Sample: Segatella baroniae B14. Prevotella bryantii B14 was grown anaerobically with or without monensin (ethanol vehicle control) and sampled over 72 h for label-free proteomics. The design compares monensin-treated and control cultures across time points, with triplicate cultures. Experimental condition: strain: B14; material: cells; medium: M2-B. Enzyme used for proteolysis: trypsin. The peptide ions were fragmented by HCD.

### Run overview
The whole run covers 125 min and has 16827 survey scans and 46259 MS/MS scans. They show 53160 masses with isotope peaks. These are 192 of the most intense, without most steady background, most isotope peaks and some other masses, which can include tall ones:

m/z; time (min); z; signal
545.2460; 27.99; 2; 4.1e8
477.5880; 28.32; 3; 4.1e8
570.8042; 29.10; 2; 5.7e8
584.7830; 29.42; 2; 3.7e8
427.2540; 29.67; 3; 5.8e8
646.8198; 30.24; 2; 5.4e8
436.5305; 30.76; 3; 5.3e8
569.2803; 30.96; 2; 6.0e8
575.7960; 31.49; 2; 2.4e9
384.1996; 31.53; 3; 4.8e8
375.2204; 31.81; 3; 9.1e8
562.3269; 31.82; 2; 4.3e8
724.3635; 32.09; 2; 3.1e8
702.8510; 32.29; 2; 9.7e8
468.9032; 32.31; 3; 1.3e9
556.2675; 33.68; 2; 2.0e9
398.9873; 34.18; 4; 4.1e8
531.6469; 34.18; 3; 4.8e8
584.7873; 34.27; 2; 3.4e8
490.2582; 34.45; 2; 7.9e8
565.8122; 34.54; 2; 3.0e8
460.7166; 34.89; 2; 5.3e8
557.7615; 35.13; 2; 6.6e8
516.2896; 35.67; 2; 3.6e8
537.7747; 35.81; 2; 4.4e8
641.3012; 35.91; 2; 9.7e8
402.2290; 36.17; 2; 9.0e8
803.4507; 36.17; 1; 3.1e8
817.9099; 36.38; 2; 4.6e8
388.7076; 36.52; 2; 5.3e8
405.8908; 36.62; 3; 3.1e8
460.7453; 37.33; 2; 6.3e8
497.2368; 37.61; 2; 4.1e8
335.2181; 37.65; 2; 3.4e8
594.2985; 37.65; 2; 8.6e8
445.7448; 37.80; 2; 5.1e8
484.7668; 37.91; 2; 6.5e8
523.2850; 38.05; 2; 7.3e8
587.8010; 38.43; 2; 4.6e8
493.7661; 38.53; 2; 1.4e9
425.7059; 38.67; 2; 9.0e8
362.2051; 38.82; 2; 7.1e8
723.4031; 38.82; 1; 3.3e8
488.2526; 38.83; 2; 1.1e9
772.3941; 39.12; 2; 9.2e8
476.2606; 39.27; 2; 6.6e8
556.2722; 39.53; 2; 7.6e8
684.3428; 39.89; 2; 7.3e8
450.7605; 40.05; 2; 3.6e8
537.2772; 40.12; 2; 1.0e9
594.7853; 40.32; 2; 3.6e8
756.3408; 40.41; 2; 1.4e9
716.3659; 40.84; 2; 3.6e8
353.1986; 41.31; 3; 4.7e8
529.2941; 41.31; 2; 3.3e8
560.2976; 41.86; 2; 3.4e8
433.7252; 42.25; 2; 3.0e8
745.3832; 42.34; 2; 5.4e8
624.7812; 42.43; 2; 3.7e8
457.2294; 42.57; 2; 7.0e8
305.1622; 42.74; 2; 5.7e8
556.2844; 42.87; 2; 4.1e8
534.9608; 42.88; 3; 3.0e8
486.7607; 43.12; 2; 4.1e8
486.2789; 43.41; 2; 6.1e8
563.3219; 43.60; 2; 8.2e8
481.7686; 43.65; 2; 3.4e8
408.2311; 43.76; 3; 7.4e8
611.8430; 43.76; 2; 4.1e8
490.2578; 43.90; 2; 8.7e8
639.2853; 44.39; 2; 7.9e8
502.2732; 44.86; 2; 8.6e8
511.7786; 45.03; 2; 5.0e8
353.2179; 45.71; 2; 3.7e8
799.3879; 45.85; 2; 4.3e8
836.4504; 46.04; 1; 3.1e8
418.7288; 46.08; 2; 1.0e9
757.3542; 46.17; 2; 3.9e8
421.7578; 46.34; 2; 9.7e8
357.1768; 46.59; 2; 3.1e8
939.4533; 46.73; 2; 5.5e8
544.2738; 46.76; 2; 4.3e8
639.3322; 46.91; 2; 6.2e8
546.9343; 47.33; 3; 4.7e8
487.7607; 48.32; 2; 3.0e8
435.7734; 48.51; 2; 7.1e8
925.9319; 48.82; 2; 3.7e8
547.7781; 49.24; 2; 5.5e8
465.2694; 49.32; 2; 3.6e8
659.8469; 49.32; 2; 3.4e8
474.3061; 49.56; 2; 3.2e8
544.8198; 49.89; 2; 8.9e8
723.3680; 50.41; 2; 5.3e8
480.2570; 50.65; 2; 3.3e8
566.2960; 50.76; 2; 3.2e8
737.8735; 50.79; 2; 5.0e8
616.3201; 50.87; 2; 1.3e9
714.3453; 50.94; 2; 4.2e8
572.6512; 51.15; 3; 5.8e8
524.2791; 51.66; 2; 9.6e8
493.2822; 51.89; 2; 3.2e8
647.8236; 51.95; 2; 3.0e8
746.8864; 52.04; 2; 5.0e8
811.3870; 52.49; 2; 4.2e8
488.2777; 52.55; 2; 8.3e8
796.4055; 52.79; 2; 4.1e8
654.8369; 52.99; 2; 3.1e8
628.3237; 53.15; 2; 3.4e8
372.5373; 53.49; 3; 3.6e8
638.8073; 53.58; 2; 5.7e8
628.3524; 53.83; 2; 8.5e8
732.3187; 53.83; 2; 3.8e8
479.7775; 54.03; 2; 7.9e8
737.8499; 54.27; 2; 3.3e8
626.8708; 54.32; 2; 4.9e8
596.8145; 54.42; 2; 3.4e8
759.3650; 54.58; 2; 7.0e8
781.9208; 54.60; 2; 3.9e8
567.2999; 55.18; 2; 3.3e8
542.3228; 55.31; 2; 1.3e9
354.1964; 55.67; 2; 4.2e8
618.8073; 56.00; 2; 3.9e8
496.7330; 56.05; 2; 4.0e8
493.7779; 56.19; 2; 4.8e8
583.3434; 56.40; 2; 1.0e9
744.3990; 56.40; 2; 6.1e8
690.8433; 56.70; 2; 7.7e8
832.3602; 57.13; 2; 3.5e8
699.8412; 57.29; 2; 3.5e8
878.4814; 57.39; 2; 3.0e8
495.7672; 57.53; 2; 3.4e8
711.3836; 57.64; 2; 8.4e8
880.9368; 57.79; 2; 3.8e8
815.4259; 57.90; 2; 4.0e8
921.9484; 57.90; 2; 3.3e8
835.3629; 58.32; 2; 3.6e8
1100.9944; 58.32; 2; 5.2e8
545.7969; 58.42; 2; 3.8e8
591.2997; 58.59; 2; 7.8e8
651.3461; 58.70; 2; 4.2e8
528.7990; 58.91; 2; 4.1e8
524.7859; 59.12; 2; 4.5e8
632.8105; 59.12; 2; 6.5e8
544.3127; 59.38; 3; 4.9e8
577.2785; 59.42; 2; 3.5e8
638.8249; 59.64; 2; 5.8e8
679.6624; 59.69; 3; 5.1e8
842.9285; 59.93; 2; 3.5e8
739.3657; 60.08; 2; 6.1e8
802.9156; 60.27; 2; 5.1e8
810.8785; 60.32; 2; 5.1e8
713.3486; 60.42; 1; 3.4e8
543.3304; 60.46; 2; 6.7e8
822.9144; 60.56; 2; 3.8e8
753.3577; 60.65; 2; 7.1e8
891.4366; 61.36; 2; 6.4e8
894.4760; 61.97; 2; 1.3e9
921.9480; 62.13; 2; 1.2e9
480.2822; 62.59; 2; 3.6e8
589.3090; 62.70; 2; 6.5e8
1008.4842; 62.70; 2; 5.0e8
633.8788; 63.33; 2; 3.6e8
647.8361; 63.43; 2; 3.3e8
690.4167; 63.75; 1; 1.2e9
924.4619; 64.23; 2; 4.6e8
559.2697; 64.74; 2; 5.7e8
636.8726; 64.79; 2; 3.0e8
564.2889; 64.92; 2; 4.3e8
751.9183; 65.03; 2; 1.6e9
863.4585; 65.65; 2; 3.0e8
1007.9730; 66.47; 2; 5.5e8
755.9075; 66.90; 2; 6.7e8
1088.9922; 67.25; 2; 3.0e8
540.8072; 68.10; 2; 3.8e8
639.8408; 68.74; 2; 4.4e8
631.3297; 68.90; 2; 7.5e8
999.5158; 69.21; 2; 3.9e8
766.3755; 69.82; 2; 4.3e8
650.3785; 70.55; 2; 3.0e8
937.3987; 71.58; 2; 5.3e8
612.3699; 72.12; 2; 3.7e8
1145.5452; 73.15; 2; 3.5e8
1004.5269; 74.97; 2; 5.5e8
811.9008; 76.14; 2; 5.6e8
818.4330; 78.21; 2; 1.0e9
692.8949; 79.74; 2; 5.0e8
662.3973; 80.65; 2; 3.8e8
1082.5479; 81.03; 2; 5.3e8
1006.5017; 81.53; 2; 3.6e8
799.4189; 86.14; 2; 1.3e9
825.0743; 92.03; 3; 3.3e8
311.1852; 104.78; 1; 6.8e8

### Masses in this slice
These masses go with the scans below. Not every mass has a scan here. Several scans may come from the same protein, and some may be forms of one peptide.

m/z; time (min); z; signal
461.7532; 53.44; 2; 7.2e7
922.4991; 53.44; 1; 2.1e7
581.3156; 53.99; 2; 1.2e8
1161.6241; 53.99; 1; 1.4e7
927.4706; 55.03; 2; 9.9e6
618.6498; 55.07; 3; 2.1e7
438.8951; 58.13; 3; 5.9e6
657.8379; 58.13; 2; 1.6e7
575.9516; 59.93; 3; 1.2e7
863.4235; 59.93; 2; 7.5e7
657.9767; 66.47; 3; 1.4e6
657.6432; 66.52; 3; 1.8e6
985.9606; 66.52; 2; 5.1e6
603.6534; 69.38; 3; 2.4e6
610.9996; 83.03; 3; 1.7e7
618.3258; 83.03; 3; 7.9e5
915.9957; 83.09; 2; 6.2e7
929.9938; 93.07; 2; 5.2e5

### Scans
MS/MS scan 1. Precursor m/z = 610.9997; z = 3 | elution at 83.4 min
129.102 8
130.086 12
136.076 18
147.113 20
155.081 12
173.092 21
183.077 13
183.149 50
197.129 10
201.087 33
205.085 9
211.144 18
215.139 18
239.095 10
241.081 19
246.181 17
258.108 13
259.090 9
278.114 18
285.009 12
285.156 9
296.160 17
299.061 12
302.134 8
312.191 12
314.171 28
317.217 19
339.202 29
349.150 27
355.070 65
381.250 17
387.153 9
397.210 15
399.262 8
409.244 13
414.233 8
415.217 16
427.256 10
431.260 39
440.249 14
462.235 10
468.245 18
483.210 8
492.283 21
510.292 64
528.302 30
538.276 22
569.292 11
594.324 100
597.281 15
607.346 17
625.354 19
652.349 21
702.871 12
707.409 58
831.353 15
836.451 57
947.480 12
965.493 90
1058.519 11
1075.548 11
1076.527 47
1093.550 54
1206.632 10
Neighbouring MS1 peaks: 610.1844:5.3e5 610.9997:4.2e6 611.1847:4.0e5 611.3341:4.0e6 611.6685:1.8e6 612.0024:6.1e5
Best candidate: EALLTPIQEEIYNAVK (confidence 0.99)
Fragment ions: 129.102: y1-H2O, 130.086: y1-NH3, 136.076: Imm-Y, 147.113: y1, 173.092: a2, 183.077: b2-H2O, 183.149: int. PI-CO, 197.129: int. LT-H2O, 201.087: b2, 211.144: int. PI, 215.139: int. LT, 241.081: int. EE-H2O, 246.181: y2, 258.108: int. QE, 259.090: int. EE, 278.114: int. YN, 285.156: int. NAV, 296.160: b3-H2O, 312.191: int. LTP, 314.171: b3, 317.217: y3, 339.202: int. PIQ, 349.150: int. YNA, 387.153: int. QEE, 399.262: a4, 409.244: b4-H2O, 414.233: y4-NH3, 427.256: b4, 431.260: y4, 440.249: int. TPIQ, 462.235: int. IYNA, 468.245: int. PIQE, 510.292: b5-H2O, 528.302: b5, 538.276: y9-H2O++, 594.324: y5, 607.346: b6-H2O, 625.354: b6, 652.349: y11++, 702.871: y12++, 707.409: y6, 836.451: y7, 947.480: y8-H2O, 965.493: y8, 1075.548: y9-H2O, 1076.527: y9-NH3, 1093.550: y9, 1206.632: y10

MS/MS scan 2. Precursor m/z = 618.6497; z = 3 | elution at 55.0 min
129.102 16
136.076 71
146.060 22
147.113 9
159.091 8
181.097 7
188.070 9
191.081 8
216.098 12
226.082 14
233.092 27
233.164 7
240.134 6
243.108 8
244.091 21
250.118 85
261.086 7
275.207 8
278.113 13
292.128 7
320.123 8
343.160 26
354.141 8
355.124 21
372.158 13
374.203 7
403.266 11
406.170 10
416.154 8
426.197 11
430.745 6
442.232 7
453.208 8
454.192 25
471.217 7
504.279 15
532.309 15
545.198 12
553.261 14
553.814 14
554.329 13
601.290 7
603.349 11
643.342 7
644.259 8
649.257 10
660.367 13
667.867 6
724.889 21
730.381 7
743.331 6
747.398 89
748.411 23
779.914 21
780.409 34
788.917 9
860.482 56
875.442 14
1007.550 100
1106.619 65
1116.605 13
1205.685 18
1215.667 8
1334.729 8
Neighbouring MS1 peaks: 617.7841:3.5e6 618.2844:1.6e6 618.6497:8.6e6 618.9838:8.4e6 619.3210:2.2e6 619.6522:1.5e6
Best candidate: NYQNEVVFLSQEQKK (confidence 0.99)
Fragment ions: 129.102: y1-H2O, 136.076: Imm-Y, 147.113: y1, 216.098: int. SQ, 226.082: int. NE-H2O, 243.108: int. QN, 244.091: int. NE, 250.118: a2, 261.086: b2-NH3, 275.207: y2, 278.113: b2, 292.128: int. YQ, 343.160: int. NEV, 374.203: y6++, 403.266: y3, 406.170: b3, 430.745: y7++, 442.232: int. NEVV, 471.217: int. QNEV, 504.279: y8++, 532.309: y4, 553.814: y9++, 603.349: y10++, 643.342: y5-NH3, 649.257: b5, 660.367: y5, 667.867: y11++, 724.889: y12++, 747.398: y6, 779.914: y13-H2O++, 780.409: y13-NH3++, 788.917: y13++, 860.482: y7, 1007.550: y8, 1106.619: y9, 1205.685: y10, 1334.729: y11

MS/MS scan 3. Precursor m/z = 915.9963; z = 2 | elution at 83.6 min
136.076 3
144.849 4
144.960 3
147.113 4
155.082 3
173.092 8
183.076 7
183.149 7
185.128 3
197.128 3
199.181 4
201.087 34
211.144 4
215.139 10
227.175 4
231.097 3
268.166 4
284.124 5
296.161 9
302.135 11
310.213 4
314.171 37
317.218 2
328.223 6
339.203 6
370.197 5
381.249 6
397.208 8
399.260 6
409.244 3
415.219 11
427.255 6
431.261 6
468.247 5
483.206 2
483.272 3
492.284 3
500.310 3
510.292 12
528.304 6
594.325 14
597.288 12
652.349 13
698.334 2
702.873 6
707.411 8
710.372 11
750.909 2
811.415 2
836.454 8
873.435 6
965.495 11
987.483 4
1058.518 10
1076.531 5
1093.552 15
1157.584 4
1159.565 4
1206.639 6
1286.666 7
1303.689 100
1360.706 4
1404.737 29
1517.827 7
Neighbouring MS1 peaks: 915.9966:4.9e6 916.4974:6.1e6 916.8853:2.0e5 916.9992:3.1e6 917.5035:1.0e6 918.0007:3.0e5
Same neutral mass as scan 1, in a different charge state and at about the same time. The peaks in common include that scan's y5, y6, y7, y8, y9, y10, y11++ and y12++.
Best candidate: EALLTPIQEEIYNAVK (confidence 0.99)
Fragment ions: 136.076: Imm-Y, 147.113: y1, 173.092: a2, 183.076: b2-H2O, 183.149: int. PI-CO, 185.128: int. AL, 197.128: int. LT-H2O, 199.181: int. LL-CO, 201.087: b2, 211.144: int. PI, 215.139: int. LT, 227.175: int. LL, 296.161: b3-H2O, 310.213: int. LLT-H2O, 314.171: b3, 317.218: y3, 328.223: int. LLT, 339.203: int. PIQ, 399.260: a4, 409.244: b4-H2O, 427.255: b4, 431.261: y4, 468.247: int. PIQE, 500.310: a5, 510.292: b5-H2O, 528.304: b5, 594.325: y5, 597.288: int. PIQEE, 652.349: y11++, 702.873: y12++, 707.411: y6, 710.372: int. PIQEEI, 836.454: y7, 965.495: y8, 1076.531: y9-NH3, 1093.552: y9, 1206.639: y10, 1286.666: y11-NH3, 1303.689: y11, 1404.737: y12, 1517.827: y13

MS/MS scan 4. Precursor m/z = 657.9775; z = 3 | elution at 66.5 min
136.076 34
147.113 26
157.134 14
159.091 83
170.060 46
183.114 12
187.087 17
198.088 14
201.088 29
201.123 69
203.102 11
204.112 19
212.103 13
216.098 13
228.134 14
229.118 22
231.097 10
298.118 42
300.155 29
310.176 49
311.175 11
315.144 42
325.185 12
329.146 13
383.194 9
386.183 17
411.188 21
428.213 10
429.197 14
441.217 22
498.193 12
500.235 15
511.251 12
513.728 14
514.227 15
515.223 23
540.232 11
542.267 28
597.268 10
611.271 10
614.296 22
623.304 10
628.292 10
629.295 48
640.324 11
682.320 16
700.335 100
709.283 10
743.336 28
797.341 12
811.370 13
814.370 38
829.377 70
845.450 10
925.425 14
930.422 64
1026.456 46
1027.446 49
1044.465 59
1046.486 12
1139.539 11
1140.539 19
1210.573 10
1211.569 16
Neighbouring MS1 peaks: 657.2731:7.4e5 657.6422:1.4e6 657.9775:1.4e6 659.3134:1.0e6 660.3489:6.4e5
Best candidate: WQAEVEALNTEASTMYK with an M+1 precursor (confidence 0.99)
Fragment ions: 136.076: Imm-Y, 147.113: y1, 159.091: Imm-W, 198.088: int. NT-H2O, 201.088: int. AE, 201.123: int. EV-CO, 203.102: int. TE-CO, 216.098: int. NT, 228.134: int. LN, 229.118: int. EV, 231.097: int. TE, 298.118: b2-NH3, 300.155: int. AEV, 310.176: y2, 315.144: b2, 329.146: int. QAE, 386.183: b3, 428.213: int. QAEV, 429.197: int. AEVE, 441.217: y3, 498.193: b4-NH3, 513.728: y9-H2O++, 514.227: y9-NH3++, 515.223: b4, 542.267: y4, 597.268: b5-NH3, 614.296: b5, 629.295: y5, 682.320: y6-H2O, 700.335: y6, 743.336: b6, 797.341: b7-NH3, 811.370: y7-H2O, 814.370: b7, 829.377: y7, 930.422: y8, 1026.456: y9-H2O, 1027.446: y9-NH3, 1044.465: y9, 1139.539: y10-H2O, 1140.539: y10-H2O iso1, 1210.573: y11-H2O, 1211.569: y11-NH3

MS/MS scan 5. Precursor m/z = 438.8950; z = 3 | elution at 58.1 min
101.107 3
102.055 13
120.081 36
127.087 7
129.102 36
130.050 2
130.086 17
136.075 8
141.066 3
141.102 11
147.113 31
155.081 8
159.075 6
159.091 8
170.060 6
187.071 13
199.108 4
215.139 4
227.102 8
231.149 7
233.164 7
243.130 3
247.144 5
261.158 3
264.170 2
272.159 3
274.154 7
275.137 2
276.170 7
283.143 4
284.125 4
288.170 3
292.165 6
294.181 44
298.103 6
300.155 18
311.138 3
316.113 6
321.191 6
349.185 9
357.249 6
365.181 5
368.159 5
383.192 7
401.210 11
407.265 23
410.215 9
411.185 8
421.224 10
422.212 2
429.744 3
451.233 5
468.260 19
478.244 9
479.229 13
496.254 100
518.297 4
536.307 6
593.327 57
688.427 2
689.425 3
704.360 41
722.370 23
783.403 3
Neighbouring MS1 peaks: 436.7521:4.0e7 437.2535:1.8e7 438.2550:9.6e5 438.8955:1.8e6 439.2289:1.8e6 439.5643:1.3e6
Best candidate: KYFGPEGELFK (confidence 0.99)
Fragment ions: 101.107: a1, 102.055: Imm-E, 120.081: Imm-F, 127.087: int. GP-CO, 129.102: y1-H2O, 130.086: y1-NH3, 136.075: Imm-Y, 147.113: y1, 155.081: int. GP, 159.075: int. EG-CO, 187.071: int. EG, 199.108: int. PE-CO, 227.102: int. PE, 233.164: int. LF-CO, 261.158: int. LF, 264.170: a2, 274.154: b2-H2O, 275.137: b2-NH3, 276.170: y2-H2O, 283.143: int. YF-CO, 284.125: int. GPE, 292.165: b2, 294.181: y2, 298.103: int. EGE-H2O, 300.155: int. GEL, 311.138: int. YF, 316.113: int. EGE, 368.159: int. YFG, 401.210: y7-H2O++, 407.265: y3, 410.215: y7++, 421.224: b3-H2O, 468.260: a4, 478.244: b4-H2O, 479.229: b4-NH3, 496.254: b4, 518.297: y4-H2O, 536.307: y4, 593.327: y5, 704.360: y6-H2O, 722.370: y6

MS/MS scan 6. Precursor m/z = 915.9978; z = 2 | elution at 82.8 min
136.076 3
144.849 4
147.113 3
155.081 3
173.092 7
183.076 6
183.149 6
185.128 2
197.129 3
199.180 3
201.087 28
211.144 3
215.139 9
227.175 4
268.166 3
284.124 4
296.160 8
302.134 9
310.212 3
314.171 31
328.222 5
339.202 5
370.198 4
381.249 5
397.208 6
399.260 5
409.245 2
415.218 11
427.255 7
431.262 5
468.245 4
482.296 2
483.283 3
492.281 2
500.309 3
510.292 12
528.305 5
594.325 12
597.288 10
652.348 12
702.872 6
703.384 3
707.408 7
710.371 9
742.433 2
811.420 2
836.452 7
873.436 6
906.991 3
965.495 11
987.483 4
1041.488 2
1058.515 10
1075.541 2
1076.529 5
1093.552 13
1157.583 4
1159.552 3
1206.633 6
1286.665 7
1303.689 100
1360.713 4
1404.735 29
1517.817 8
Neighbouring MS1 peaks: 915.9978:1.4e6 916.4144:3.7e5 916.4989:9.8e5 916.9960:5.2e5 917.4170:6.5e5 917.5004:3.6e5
The same precursor as scan 3. Shared peaks include scan 3's y8, y9, y10, y11, y11++, y12, y12++ and y13.
Best candidate: EALLTPIQEEIYNAVK (confidence 0.99)
Fragment ions: 136.076: Imm-Y, 147.113: y1, 173.092: a2, 183.076: b2-H2O, 183.149: int. PI-CO, 185.128: int. AL, 197.129: int. LT-H2O, 199.180: int. LL-CO, 201.087: b2, 211.144: int. PI, 215.139: int. LT, 227.175: int. LL, 296.160: b3-H2O, 310.212: int. LLT-H2O, 314.171: b3, 328.222: int. LLT, 339.202: int. PIQ, 399.260: a4, 409.245: b4-H2O, 427.255: b4, 431.262: y4, 468.245: int. PIQE, 500.309: a5, 510.292: b5-H2O, 528.305: b5, 594.325: y5, 597.288: int. PIQEE, 652.348: y11++, 702.872: y12++, 707.408: y6, 710.371: int. PIQEEI, 836.452: y7, 906.991: precursor-H2O++, 965.495: y8, 1075.541: y9-H2O, 1076.529: y9-NH3, 1093.552: y9, 1206.633: y10, 1286.665: y11-NH3, 1303.689: y11, 1404.735: y12, 1517.817: y13

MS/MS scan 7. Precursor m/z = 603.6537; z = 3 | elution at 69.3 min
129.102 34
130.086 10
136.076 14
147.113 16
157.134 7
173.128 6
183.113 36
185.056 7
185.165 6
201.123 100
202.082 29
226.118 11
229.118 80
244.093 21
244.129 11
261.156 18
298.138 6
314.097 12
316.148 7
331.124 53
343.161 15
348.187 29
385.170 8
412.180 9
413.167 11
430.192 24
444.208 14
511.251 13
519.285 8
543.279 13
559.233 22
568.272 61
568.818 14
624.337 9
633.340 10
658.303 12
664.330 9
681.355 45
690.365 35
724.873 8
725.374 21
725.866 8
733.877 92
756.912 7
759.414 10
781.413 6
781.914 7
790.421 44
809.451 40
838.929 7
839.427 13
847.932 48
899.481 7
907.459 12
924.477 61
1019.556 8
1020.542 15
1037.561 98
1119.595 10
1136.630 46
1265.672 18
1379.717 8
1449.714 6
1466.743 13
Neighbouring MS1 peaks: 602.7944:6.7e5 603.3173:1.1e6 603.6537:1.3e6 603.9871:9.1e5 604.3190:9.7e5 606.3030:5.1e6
Best candidate: IDISNEVLDKLGYSNK with an M+1 precursor (confidence 0.99)
Fragment ions: 129.102: y1-H2O, 130.086: y1-NH3, 136.076: Imm-Y, 147.113: y1, 201.123: a2, 202.082: int. SN, 229.118: b2, 244.093: int. NE, 244.129: y2-NH3, 261.156: y2, 298.138: int. DIS-H2O, 316.148: int. DIS, 331.124: int. SNE, 343.161: int. NEV, 348.187: y3, 430.192: int. DISN, 444.208: int. ISNE, 511.251: y4, 519.285: y9++, 543.279: b5, 568.272: y5, 568.818: y10++, 624.337: y11-H2O++, 633.340: y11++, 664.330: y6-NH3, 681.355: y6, 690.365: y12++, 724.873: y13-H2O++, 725.374: y13-H2O++ iso1, 733.877: y13++, 781.413: y14-H2O++, 781.914: y14-H2O++ iso1, 790.421: y14++, 809.451: y7, 838.929: y15-H2O++, 839.427: y15-NH3++, 847.932: y15++, 907.459: y8-NH3, 924.477: y8, 1019.556: y9-H2O, 1020.542: y9-NH3, 1037.561: y9, 1119.595: y10-NH3, 1136.630: y10, 1265.672: y11, 1379.717: y12, 1449.714: y13-NH3, 1466.743: y13

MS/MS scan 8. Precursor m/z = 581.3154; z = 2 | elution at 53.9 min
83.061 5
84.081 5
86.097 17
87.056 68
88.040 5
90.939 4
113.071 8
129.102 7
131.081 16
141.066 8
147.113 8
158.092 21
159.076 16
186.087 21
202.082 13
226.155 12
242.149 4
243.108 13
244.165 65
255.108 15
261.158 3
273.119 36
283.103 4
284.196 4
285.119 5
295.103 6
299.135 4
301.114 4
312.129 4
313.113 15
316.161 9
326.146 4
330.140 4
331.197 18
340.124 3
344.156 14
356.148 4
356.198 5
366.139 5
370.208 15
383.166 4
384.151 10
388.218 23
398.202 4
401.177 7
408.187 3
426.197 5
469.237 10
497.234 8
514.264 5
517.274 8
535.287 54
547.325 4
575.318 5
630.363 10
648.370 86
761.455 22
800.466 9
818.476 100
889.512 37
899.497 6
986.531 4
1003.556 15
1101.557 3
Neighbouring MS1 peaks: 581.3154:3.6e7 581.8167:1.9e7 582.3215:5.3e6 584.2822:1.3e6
Best candidate: ASNAGIIFGSPK (confidence 0.99)
Fragment ions: 84.081: Imm-K-NH3, 86.097: Imm-L/I, 87.056: Imm-N, 129.102: y1-H2O, 131.081: a2, 141.066: b2-H2O, 147.113: y1, 158.092: int. NA-CO, 159.076: b2, 186.087: int. NA, 202.082: int. SN, 226.155: y2-H2O, 242.149: int. AGI, 243.108: int. NAG, 244.165: y2, 255.108: b3-H2O, 261.158: int. IF, 273.119: b3, 284.196: int. GII, 316.161: a4, 326.146: b4-H2O, 330.140: int. SNAG, 331.197: y3, 344.156: b4, 370.208: y4-H2O, 383.166: b5-H2O, 384.151: b5-NH3, 388.218: y4, 401.177: b5, 497.234: b6-NH3, 514.264: b6, 517.274: y5-H2O, 535.287: y5, 630.363: y6-H2O, 648.370: y6, 761.455: y7, 800.466: y8-H2O, 818.476: y8, 889.512: y9, 986.531: y10-NH3, 1003.556: y10

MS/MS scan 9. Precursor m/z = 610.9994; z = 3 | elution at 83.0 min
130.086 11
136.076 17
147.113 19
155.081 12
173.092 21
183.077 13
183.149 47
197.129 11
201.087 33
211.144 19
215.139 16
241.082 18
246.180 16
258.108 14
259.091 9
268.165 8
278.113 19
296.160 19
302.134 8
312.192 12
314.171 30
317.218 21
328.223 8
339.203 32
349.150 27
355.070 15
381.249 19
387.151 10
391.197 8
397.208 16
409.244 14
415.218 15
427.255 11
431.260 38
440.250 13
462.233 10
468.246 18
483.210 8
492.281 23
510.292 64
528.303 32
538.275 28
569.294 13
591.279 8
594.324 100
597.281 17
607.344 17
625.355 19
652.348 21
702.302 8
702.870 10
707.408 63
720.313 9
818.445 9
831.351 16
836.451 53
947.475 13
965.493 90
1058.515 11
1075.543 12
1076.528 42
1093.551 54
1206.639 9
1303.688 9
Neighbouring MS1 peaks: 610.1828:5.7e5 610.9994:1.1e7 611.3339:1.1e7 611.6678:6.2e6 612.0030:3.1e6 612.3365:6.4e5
Same precursor as scan 1 and at about the same time. Recurring here: scan 1's y5, y6, y7, y8, y9, y10, y11++ and y12++.
Best candidate: EALLTPIQEEIYNAVK (confidence 0.99)
Fragment ions: 130.086: y1-NH3, 136.076: Imm-Y, 147.113: y1, 173.092: a2, 183.077: b2-H2O, 183.149: int. PI-CO, 197.129: int. LT-H2O, 201.087: b2, 211.144: int. PI, 215.139: int. LT, 241.082: int. EE-H2O, 246.180: y2, 258.108: int. QE, 259.091: int. EE, 278.113: int. YN, 296.160: b3-H2O, 312.192: int. LTP, 314.171: b3, 317.218: y3, 328.223: int. LLT, 339.203: int. PIQ, 349.150: int. YNA, 387.151: int. QEE, 391.197: int. IYN, 409.244: b4-H2O, 427.255: b4, 431.260: y4, 440.250: int. TPIQ, 462.233: int. IYNA, 468.246: int. PIQE, 510.292: b5-H2O, 528.303: b5, 538.275: y9-H2O++, 594.324: y5, 607.344: b6-H2O, 625.355: b6, 652.348: y11++, 702.870: y12++, 707.408: y6, 818.445: y7-H2O, 836.451: y7, 947.475: y8-H2O, 965.493: y8, 1075.543: y9-H2O, 1076.528: y9-NH3, 1093.551: y9, 1206.639: y10, 1303.688: y11

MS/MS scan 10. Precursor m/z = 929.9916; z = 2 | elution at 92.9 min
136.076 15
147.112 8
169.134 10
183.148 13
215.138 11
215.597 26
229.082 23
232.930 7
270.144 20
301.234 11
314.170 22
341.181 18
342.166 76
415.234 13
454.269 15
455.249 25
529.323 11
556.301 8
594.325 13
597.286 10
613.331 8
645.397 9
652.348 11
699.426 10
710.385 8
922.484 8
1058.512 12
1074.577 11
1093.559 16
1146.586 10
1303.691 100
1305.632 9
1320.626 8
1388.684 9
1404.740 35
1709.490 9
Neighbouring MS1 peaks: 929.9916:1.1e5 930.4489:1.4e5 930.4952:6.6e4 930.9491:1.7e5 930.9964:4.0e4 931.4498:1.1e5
Best candidate: [Formyl]-EALLTPIQEEIYNAVK (confidence 0.40)
Fragment ions: 136.076: Imm-Y, 147.112: y1, 215.138: int. LT, 229.082: b2, 314.170: a3, 342.166: b3, 455.249: b4, 556.301: b5, 594.325: y5, 597.286: int. PIQEE, 652.348: y11++, 1093.559: y9, 1303.691: y11, 1404.740: y12

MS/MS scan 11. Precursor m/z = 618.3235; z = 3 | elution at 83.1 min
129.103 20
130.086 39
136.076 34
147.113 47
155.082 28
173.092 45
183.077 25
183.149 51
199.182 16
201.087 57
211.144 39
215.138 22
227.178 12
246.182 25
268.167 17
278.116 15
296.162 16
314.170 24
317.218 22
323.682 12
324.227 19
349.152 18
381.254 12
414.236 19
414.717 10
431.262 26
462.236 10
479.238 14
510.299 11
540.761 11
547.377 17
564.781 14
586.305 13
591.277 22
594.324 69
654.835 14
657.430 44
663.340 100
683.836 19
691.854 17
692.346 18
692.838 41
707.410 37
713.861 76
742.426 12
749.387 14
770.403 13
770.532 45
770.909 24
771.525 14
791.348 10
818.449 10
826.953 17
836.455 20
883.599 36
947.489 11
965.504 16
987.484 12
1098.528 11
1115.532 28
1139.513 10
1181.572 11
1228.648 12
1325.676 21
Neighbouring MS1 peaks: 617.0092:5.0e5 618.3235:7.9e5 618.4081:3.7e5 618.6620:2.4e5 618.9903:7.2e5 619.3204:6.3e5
Compared with scan 6, this peptide measures about 21.97 Da heavier. Shared peaks include that scan's b2, b3, y1, y4, y5, y6 and y7. Shifted by that mass, divided by the ion's charge: scan 6's y8 to 987.484, y9 to 1115.532, y11 to 1325.676, y11++ to 663.340, y12++ to 713.861.
Best candidate: EALLTPIQEEIYNAVK plus a sodium ion in place of a proton (+21.982 Da), site not determined (confidence 0.90)
Fragment ions: 129.103: y1-H2O, 130.086: y1-NH3, 136.076: Imm-Y, 147.113: y1, 173.092: a2, 183.077: b2-H2O, 183.149: int. PI-CO, 199.182: int. LL-CO, 201.087: b2, 211.144: int. PI, 215.138: int. LT, 227.178: int. LL, 246.182: y2, 278.116: int. YN, 296.162: b3-H2O, 314.170: b3, 317.218: y3, 349.152: int. YNA, 414.236: y4-NH3, 431.262: y4, 462.236: int. IYNA, 510.299: b5-H2O, 594.324: y5, 654.835: y11-NH3++, 663.340: y11++, 707.410: y6, 713.861: y12++, 770.403: y13++, 818.449: y7-H2O, 826.953: y14++, 836.455: y7, 987.484: y8, 1115.532: y9, 1325.676: y11

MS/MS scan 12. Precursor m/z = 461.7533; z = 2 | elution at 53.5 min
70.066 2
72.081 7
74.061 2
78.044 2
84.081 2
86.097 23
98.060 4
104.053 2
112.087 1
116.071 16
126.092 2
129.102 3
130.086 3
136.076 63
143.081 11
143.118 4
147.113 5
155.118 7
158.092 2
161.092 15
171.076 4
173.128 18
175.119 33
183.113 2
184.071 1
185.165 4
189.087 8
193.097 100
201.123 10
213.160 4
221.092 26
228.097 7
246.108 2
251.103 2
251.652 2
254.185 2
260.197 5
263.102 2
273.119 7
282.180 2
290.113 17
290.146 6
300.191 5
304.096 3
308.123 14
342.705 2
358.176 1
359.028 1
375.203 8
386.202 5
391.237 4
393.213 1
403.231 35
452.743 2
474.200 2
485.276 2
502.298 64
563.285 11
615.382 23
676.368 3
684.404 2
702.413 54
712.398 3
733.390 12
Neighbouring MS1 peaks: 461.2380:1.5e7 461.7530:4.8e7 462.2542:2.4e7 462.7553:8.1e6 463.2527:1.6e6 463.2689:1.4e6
Best candidate: GYSLVIDR (confidence 0.99)
Fragment ions: 72.081: Imm-V, 86.097: Imm-L/I, 112.087: Imm-R-NH3, 136.076: Imm-Y, 158.092: y1-NH3, 173.128: int. SL-CO, 175.119: y1, 183.113: int. SL-H2O, 185.165: int. LV-CO, 193.097: a2, 201.123: int. SL, 213.160: int. LV, 221.092: b2, 251.103: int. YS, 251.652: y4++, 273.119: y2-NH3, 282.180: int. SLV-H2O, 290.113: b3-H2O, 290.146: y2, 300.191: int. SLV, 308.123: b3, 342.705: y6-H2O++, 386.202: y3-NH3, 403.231: y3, 452.743: precursor-H2O++, 485.276: y4-NH3, 502.298: y4, 615.382: y5, 684.404: y6-H2O, 702.413: y6
Probably mixed in: STGIGDMLK, charge 2, m/z 461.24; its peaks: 147.113: y1, 189.087: b2, 246.108: b3, 260.197: y2, 391.237: y3, 563.285: y5, 676.368: y6, 733.390: y7

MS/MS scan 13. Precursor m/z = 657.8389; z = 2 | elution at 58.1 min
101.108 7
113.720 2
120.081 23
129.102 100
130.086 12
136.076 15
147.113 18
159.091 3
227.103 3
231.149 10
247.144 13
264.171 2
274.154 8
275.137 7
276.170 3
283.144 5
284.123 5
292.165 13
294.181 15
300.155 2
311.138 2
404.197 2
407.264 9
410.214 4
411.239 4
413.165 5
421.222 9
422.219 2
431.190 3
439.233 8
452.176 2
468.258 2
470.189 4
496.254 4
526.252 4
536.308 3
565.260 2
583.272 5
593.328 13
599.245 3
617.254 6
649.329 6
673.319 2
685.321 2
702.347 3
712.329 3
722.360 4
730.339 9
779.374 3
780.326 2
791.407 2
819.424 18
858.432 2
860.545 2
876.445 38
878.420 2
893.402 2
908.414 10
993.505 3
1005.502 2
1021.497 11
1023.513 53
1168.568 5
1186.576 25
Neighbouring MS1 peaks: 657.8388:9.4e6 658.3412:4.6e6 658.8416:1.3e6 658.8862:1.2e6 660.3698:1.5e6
Same neutral mass as scan 5, at another charge and at about the same time. Recurring here: that scan's b2, b4, y1, y2, y3, y4, y5 and y7++.
Best candidate: KYFGPEGELFK (confidence 0.99)
Fragment ions: 101.108: a1, 120.081: Imm-F, 129.102: y1-H2O, 130.086: y1-NH3, 136.076: Imm-Y, 147.113: y1, 227.103: int. PE, 264.171: a2, 274.154: b2-H2O, 275.137: b2-NH3, 276.170: y2-H2O, 283.144: int. YF-CO, 284.123: int. GPE, 292.165: b2, 294.181: y2, 300.155: int. GEL, 311.138: int. YF, 407.264: y3, 410.214: y7++, 411.239: a3, 413.165: int. PEGE, 421.222: b3-H2O, 431.190: int. FGPE, 439.233: b3, 468.258: a4, 496.254: b4, 526.252: int. PEGEL, 536.308: y4, 593.328: y5, 649.329: precursor-NH3++, 673.319: int. PEGELF, 779.374: b7, 819.424: y7, 858.432: y8-H2O, 876.445: y8, 908.414: b8, 993.505: a9, 1005.502: y9-H2O, 1021.497: b9, 1023.513: y9, 1168.568: b10, 1186.576: y10

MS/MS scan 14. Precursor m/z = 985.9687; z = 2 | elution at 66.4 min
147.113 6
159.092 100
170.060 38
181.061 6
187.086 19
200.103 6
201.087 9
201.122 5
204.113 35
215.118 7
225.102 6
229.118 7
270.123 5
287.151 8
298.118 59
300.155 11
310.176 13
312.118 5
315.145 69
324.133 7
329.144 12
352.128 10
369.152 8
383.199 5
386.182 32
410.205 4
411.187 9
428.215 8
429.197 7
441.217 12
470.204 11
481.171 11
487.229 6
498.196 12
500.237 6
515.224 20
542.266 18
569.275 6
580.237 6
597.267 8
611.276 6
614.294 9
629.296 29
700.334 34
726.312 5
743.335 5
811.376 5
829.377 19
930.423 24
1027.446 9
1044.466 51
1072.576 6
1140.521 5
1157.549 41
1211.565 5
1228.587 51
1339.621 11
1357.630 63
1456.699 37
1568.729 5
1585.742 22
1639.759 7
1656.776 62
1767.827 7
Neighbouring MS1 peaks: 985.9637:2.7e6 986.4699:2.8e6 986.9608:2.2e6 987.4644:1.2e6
Best candidate: WQAEVEALNTEASTMYK (confidence 0.90)
Fragment ions: 147.113: y1, 159.092: Imm-W, 200.103: int. QA, 201.087: int. AE, 201.122: int. EV-CO, 229.118: int. EV, 287.151: a2, 298.118: b2-NH3, 300.155: int. AEV, 310.176: y2, 315.145: b2, 329.144: int. QAE, 369.152: b3-NH3, 386.182: b3, 428.215: int. QAEV, 429.197: int. AEVE, 441.217: y3, 487.229: a4, 498.196: b4-NH3, 515.224: b4, 542.266: y4, 597.267: b5-NH3, 614.294: b5, 629.296: y5, 700.334: y6, 726.312: b6-NH3, 743.335: b6, 829.377: y7, 930.423: y8, 1027.446: y9-NH3, 1044.466: y9, 1140.521: y10-NH3, 1157.549: y10, 1211.565: y11-NH3, 1228.587: y11, 1339.621: y12-H2O, 1357.630: y12, 1456.699: y13, 1585.742: y14, 1639.759: y15-NH3, 1656.776: y15

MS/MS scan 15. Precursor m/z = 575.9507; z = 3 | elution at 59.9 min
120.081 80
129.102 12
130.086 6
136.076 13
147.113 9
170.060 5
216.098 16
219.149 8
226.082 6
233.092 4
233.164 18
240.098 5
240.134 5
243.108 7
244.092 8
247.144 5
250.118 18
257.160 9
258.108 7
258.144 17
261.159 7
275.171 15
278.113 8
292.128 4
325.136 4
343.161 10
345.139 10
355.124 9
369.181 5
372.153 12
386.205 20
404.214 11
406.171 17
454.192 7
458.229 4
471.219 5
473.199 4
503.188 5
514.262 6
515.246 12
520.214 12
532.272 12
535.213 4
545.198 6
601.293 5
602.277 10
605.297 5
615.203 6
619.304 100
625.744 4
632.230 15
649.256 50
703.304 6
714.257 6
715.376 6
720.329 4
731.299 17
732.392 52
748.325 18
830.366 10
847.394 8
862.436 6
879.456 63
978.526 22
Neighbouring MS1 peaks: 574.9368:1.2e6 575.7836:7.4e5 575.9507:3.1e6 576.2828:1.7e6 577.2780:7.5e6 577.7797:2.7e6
Relative to scan 2, the neutral mass is about 128.10 Da lighter. The peaks in common include scan 2's b2, b3, b5 and y1. Moved by the same mass: that scan's y3 to 275.171 (y2 here), y4 to 404.214 (y3 here), y5 to 532.272 (y4 here), y6 to 619.304 (y5 here), y7 to 732.392 (y6 here).
Best candidate: NYQNEVVFLSQEQK (confidence 0.99)
Fragment ions: 120.081: Imm-F, 129.102: y1-H2O, 130.086: y1-NH3, 136.076: Imm-Y, 147.113: y1, 216.098: int. SQ, 219.149: int. VF-CO, 226.082: int. NE-H2O, 233.164: int. FL-CO, 240.098: int. QE-H2O, 243.108: int. QN, 244.092: int. NE, 247.144: int. VF, 250.118: a2, 257.160: y2-H2O, 258.108: int. QE, 258.144: y2-NH3, 261.159: int. FL, 275.171: y2, 278.113: b2, 292.128: int. YQ, 343.161: int. NEV, 345.139: int. SQE, 372.153: int. QNE, 386.205: y3-H2O, 404.214: y3, 406.171: b3, 471.219: int. QNEV, 473.199: int. SQEQ, 503.188: b4-NH3, 514.262: y4-H2O, 515.246: y4-NH3, 520.214: b4, 532.272: y4, 535.213: int. YQNE, 601.293: y5-H2O, 602.277: y5-NH3, 619.304: y5, 632.230: b5-NH3, 649.256: b5, 720.329: a6, 731.299: b6-NH3, 732.392: y6, 748.325: b6, 830.366: b7-NH3, 847.394: b7, 862.436: y7-NH3, 879.456: y7, 978.526: y8

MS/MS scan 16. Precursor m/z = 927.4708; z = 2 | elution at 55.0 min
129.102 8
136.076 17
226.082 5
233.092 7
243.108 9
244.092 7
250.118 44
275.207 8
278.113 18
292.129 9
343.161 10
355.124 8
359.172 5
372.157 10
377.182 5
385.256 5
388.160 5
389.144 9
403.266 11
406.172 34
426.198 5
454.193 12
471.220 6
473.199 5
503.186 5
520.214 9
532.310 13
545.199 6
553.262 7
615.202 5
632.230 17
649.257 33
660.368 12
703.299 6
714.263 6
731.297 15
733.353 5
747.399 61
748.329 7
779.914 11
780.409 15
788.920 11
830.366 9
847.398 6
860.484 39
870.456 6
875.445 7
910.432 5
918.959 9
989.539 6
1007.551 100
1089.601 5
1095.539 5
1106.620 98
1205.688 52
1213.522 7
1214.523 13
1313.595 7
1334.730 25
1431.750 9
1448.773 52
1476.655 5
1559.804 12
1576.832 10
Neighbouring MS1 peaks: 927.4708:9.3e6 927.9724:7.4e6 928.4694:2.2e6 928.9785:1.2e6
The same neutral mass as scan 2, at another charge and at about the same time. Shared peaks include scan 2's y5, y6, y7, y8, y9, y10, y11 and y13++.
Best candidate: NYQNEVVFLSQEQKK (confidence 0.99)
Fragment ions: 129.102: y1-H2O, 136.076: Imm-Y, 226.082: int. NE-H2O, 243.108: int. QN, 244.092: int. NE, 250.118: a2, 275.207: y2, 278.113: b2, 292.129: int. YQ, 343.161: int. NEV, 385.256: y3-H2O, 388.160: b3-H2O, 389.144: b3-NH3, 403.266: y3, 406.172: b3, 471.220: int. QNEV, 473.199: int. SQEQ, 503.186: b4-NH3, 520.214: b4, 532.310: y4, 632.230: b5-NH3, 649.257: b5, 660.368: y5, 731.297: b6-NH3, 747.399: y6, 748.329: b6, 779.914: y13-H2O++, 780.409: y13-NH3++, 788.920: y13++, 830.366: b7-NH3, 847.398: b7, 860.484: y7, 870.456: y14++, 918.959: precursor-NH3++, 989.539: y8-H2O, 1007.551: y8, 1089.601: y9-NH3, 1106.620: y9, 1205.688: y10, 1334.730: y11, 1431.750: y12-NH3, 1448.773: y12, 1559.804: y13-NH3, 1576.832: y13

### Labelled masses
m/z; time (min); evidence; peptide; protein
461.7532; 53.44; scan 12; GYSLVIDR; Cationic outer membrane protein OmpH (D8DT45)
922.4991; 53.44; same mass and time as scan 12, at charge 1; GYSLVIDR; Cationic outer membrane protein OmpH (D8DT45)
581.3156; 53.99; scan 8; ASNAGIIFGSPK; Cationic outer membrane protein OmpH (D8DT45)
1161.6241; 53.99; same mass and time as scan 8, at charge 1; ASNAGIIFGSPK; Cationic outer membrane protein OmpH (D8DT45)
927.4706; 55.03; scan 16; NYQNEVVFLSQEQKK; Cationic outer membrane protein OmpH (D8DT45)
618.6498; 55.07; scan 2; NYQNEVVFLSQEQKK; Cationic outer membrane protein OmpH (D8DT45)
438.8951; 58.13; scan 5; KYFGPEGELFK; Cationic outer membrane protein OmpH (D8DT45)
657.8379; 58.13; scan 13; KYFGPEGELFK; Cationic outer membrane protein OmpH (D8DT45)
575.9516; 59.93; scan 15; NYQNEVVFLSQEQK; Cationic outer membrane protein OmpH (D8DT45)
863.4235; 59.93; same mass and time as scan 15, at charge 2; NYQNEVVFLSQEQK; Cationic outer membrane protein OmpH (D8DT45)
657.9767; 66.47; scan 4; WQAEVEALNTEASTMYK with an M+1 precursor; Cationic outer membrane protein OmpH (D8DT45)
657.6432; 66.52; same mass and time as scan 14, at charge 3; WQAEVEALNTEASTMYK; Cationic outer membrane protein OmpH (D8DT45)
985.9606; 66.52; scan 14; WQAEVEALNTEASTMYK; Cationic outer membrane protein OmpH (D8DT45)
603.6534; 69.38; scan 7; IDISNEVLDKLGYSNK with an M+1 precursor; Cationic outer membrane protein OmpH (D8DT45)
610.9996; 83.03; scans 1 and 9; EALLTPIQEEIYNAVK; Cationic outer membrane protein OmpH (D8DT45)
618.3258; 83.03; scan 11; EALLTPIQEEIYNAVK with a sodium ion in place of a proton (+21.982 Da); the site is not settled; Cationic outer membrane protein OmpH (D8DT45)
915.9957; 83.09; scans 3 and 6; EALLTPIQEEIYNAVK; Cationic outer membrane protein OmpH (D8DT45)
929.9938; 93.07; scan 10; [Formyl]-EALLTPIQEEIYNAVK (only a guess); Cationic outer membrane protein OmpH (D8DT45), if the peptide is right

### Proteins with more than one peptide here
- Scans 1, 2, 3, 4, 5, 6, 7, 8, 9, 11, 12, 13, 14, 15 and 16: 8 peptides of Cationic outer membrane protein OmpH (ompH_2, D8DT45, Segatella baroniae). These scans cover residues 51-82, 101-111, 114-129 and 136-171 of its 171 residues. Scan 10 may belong here too.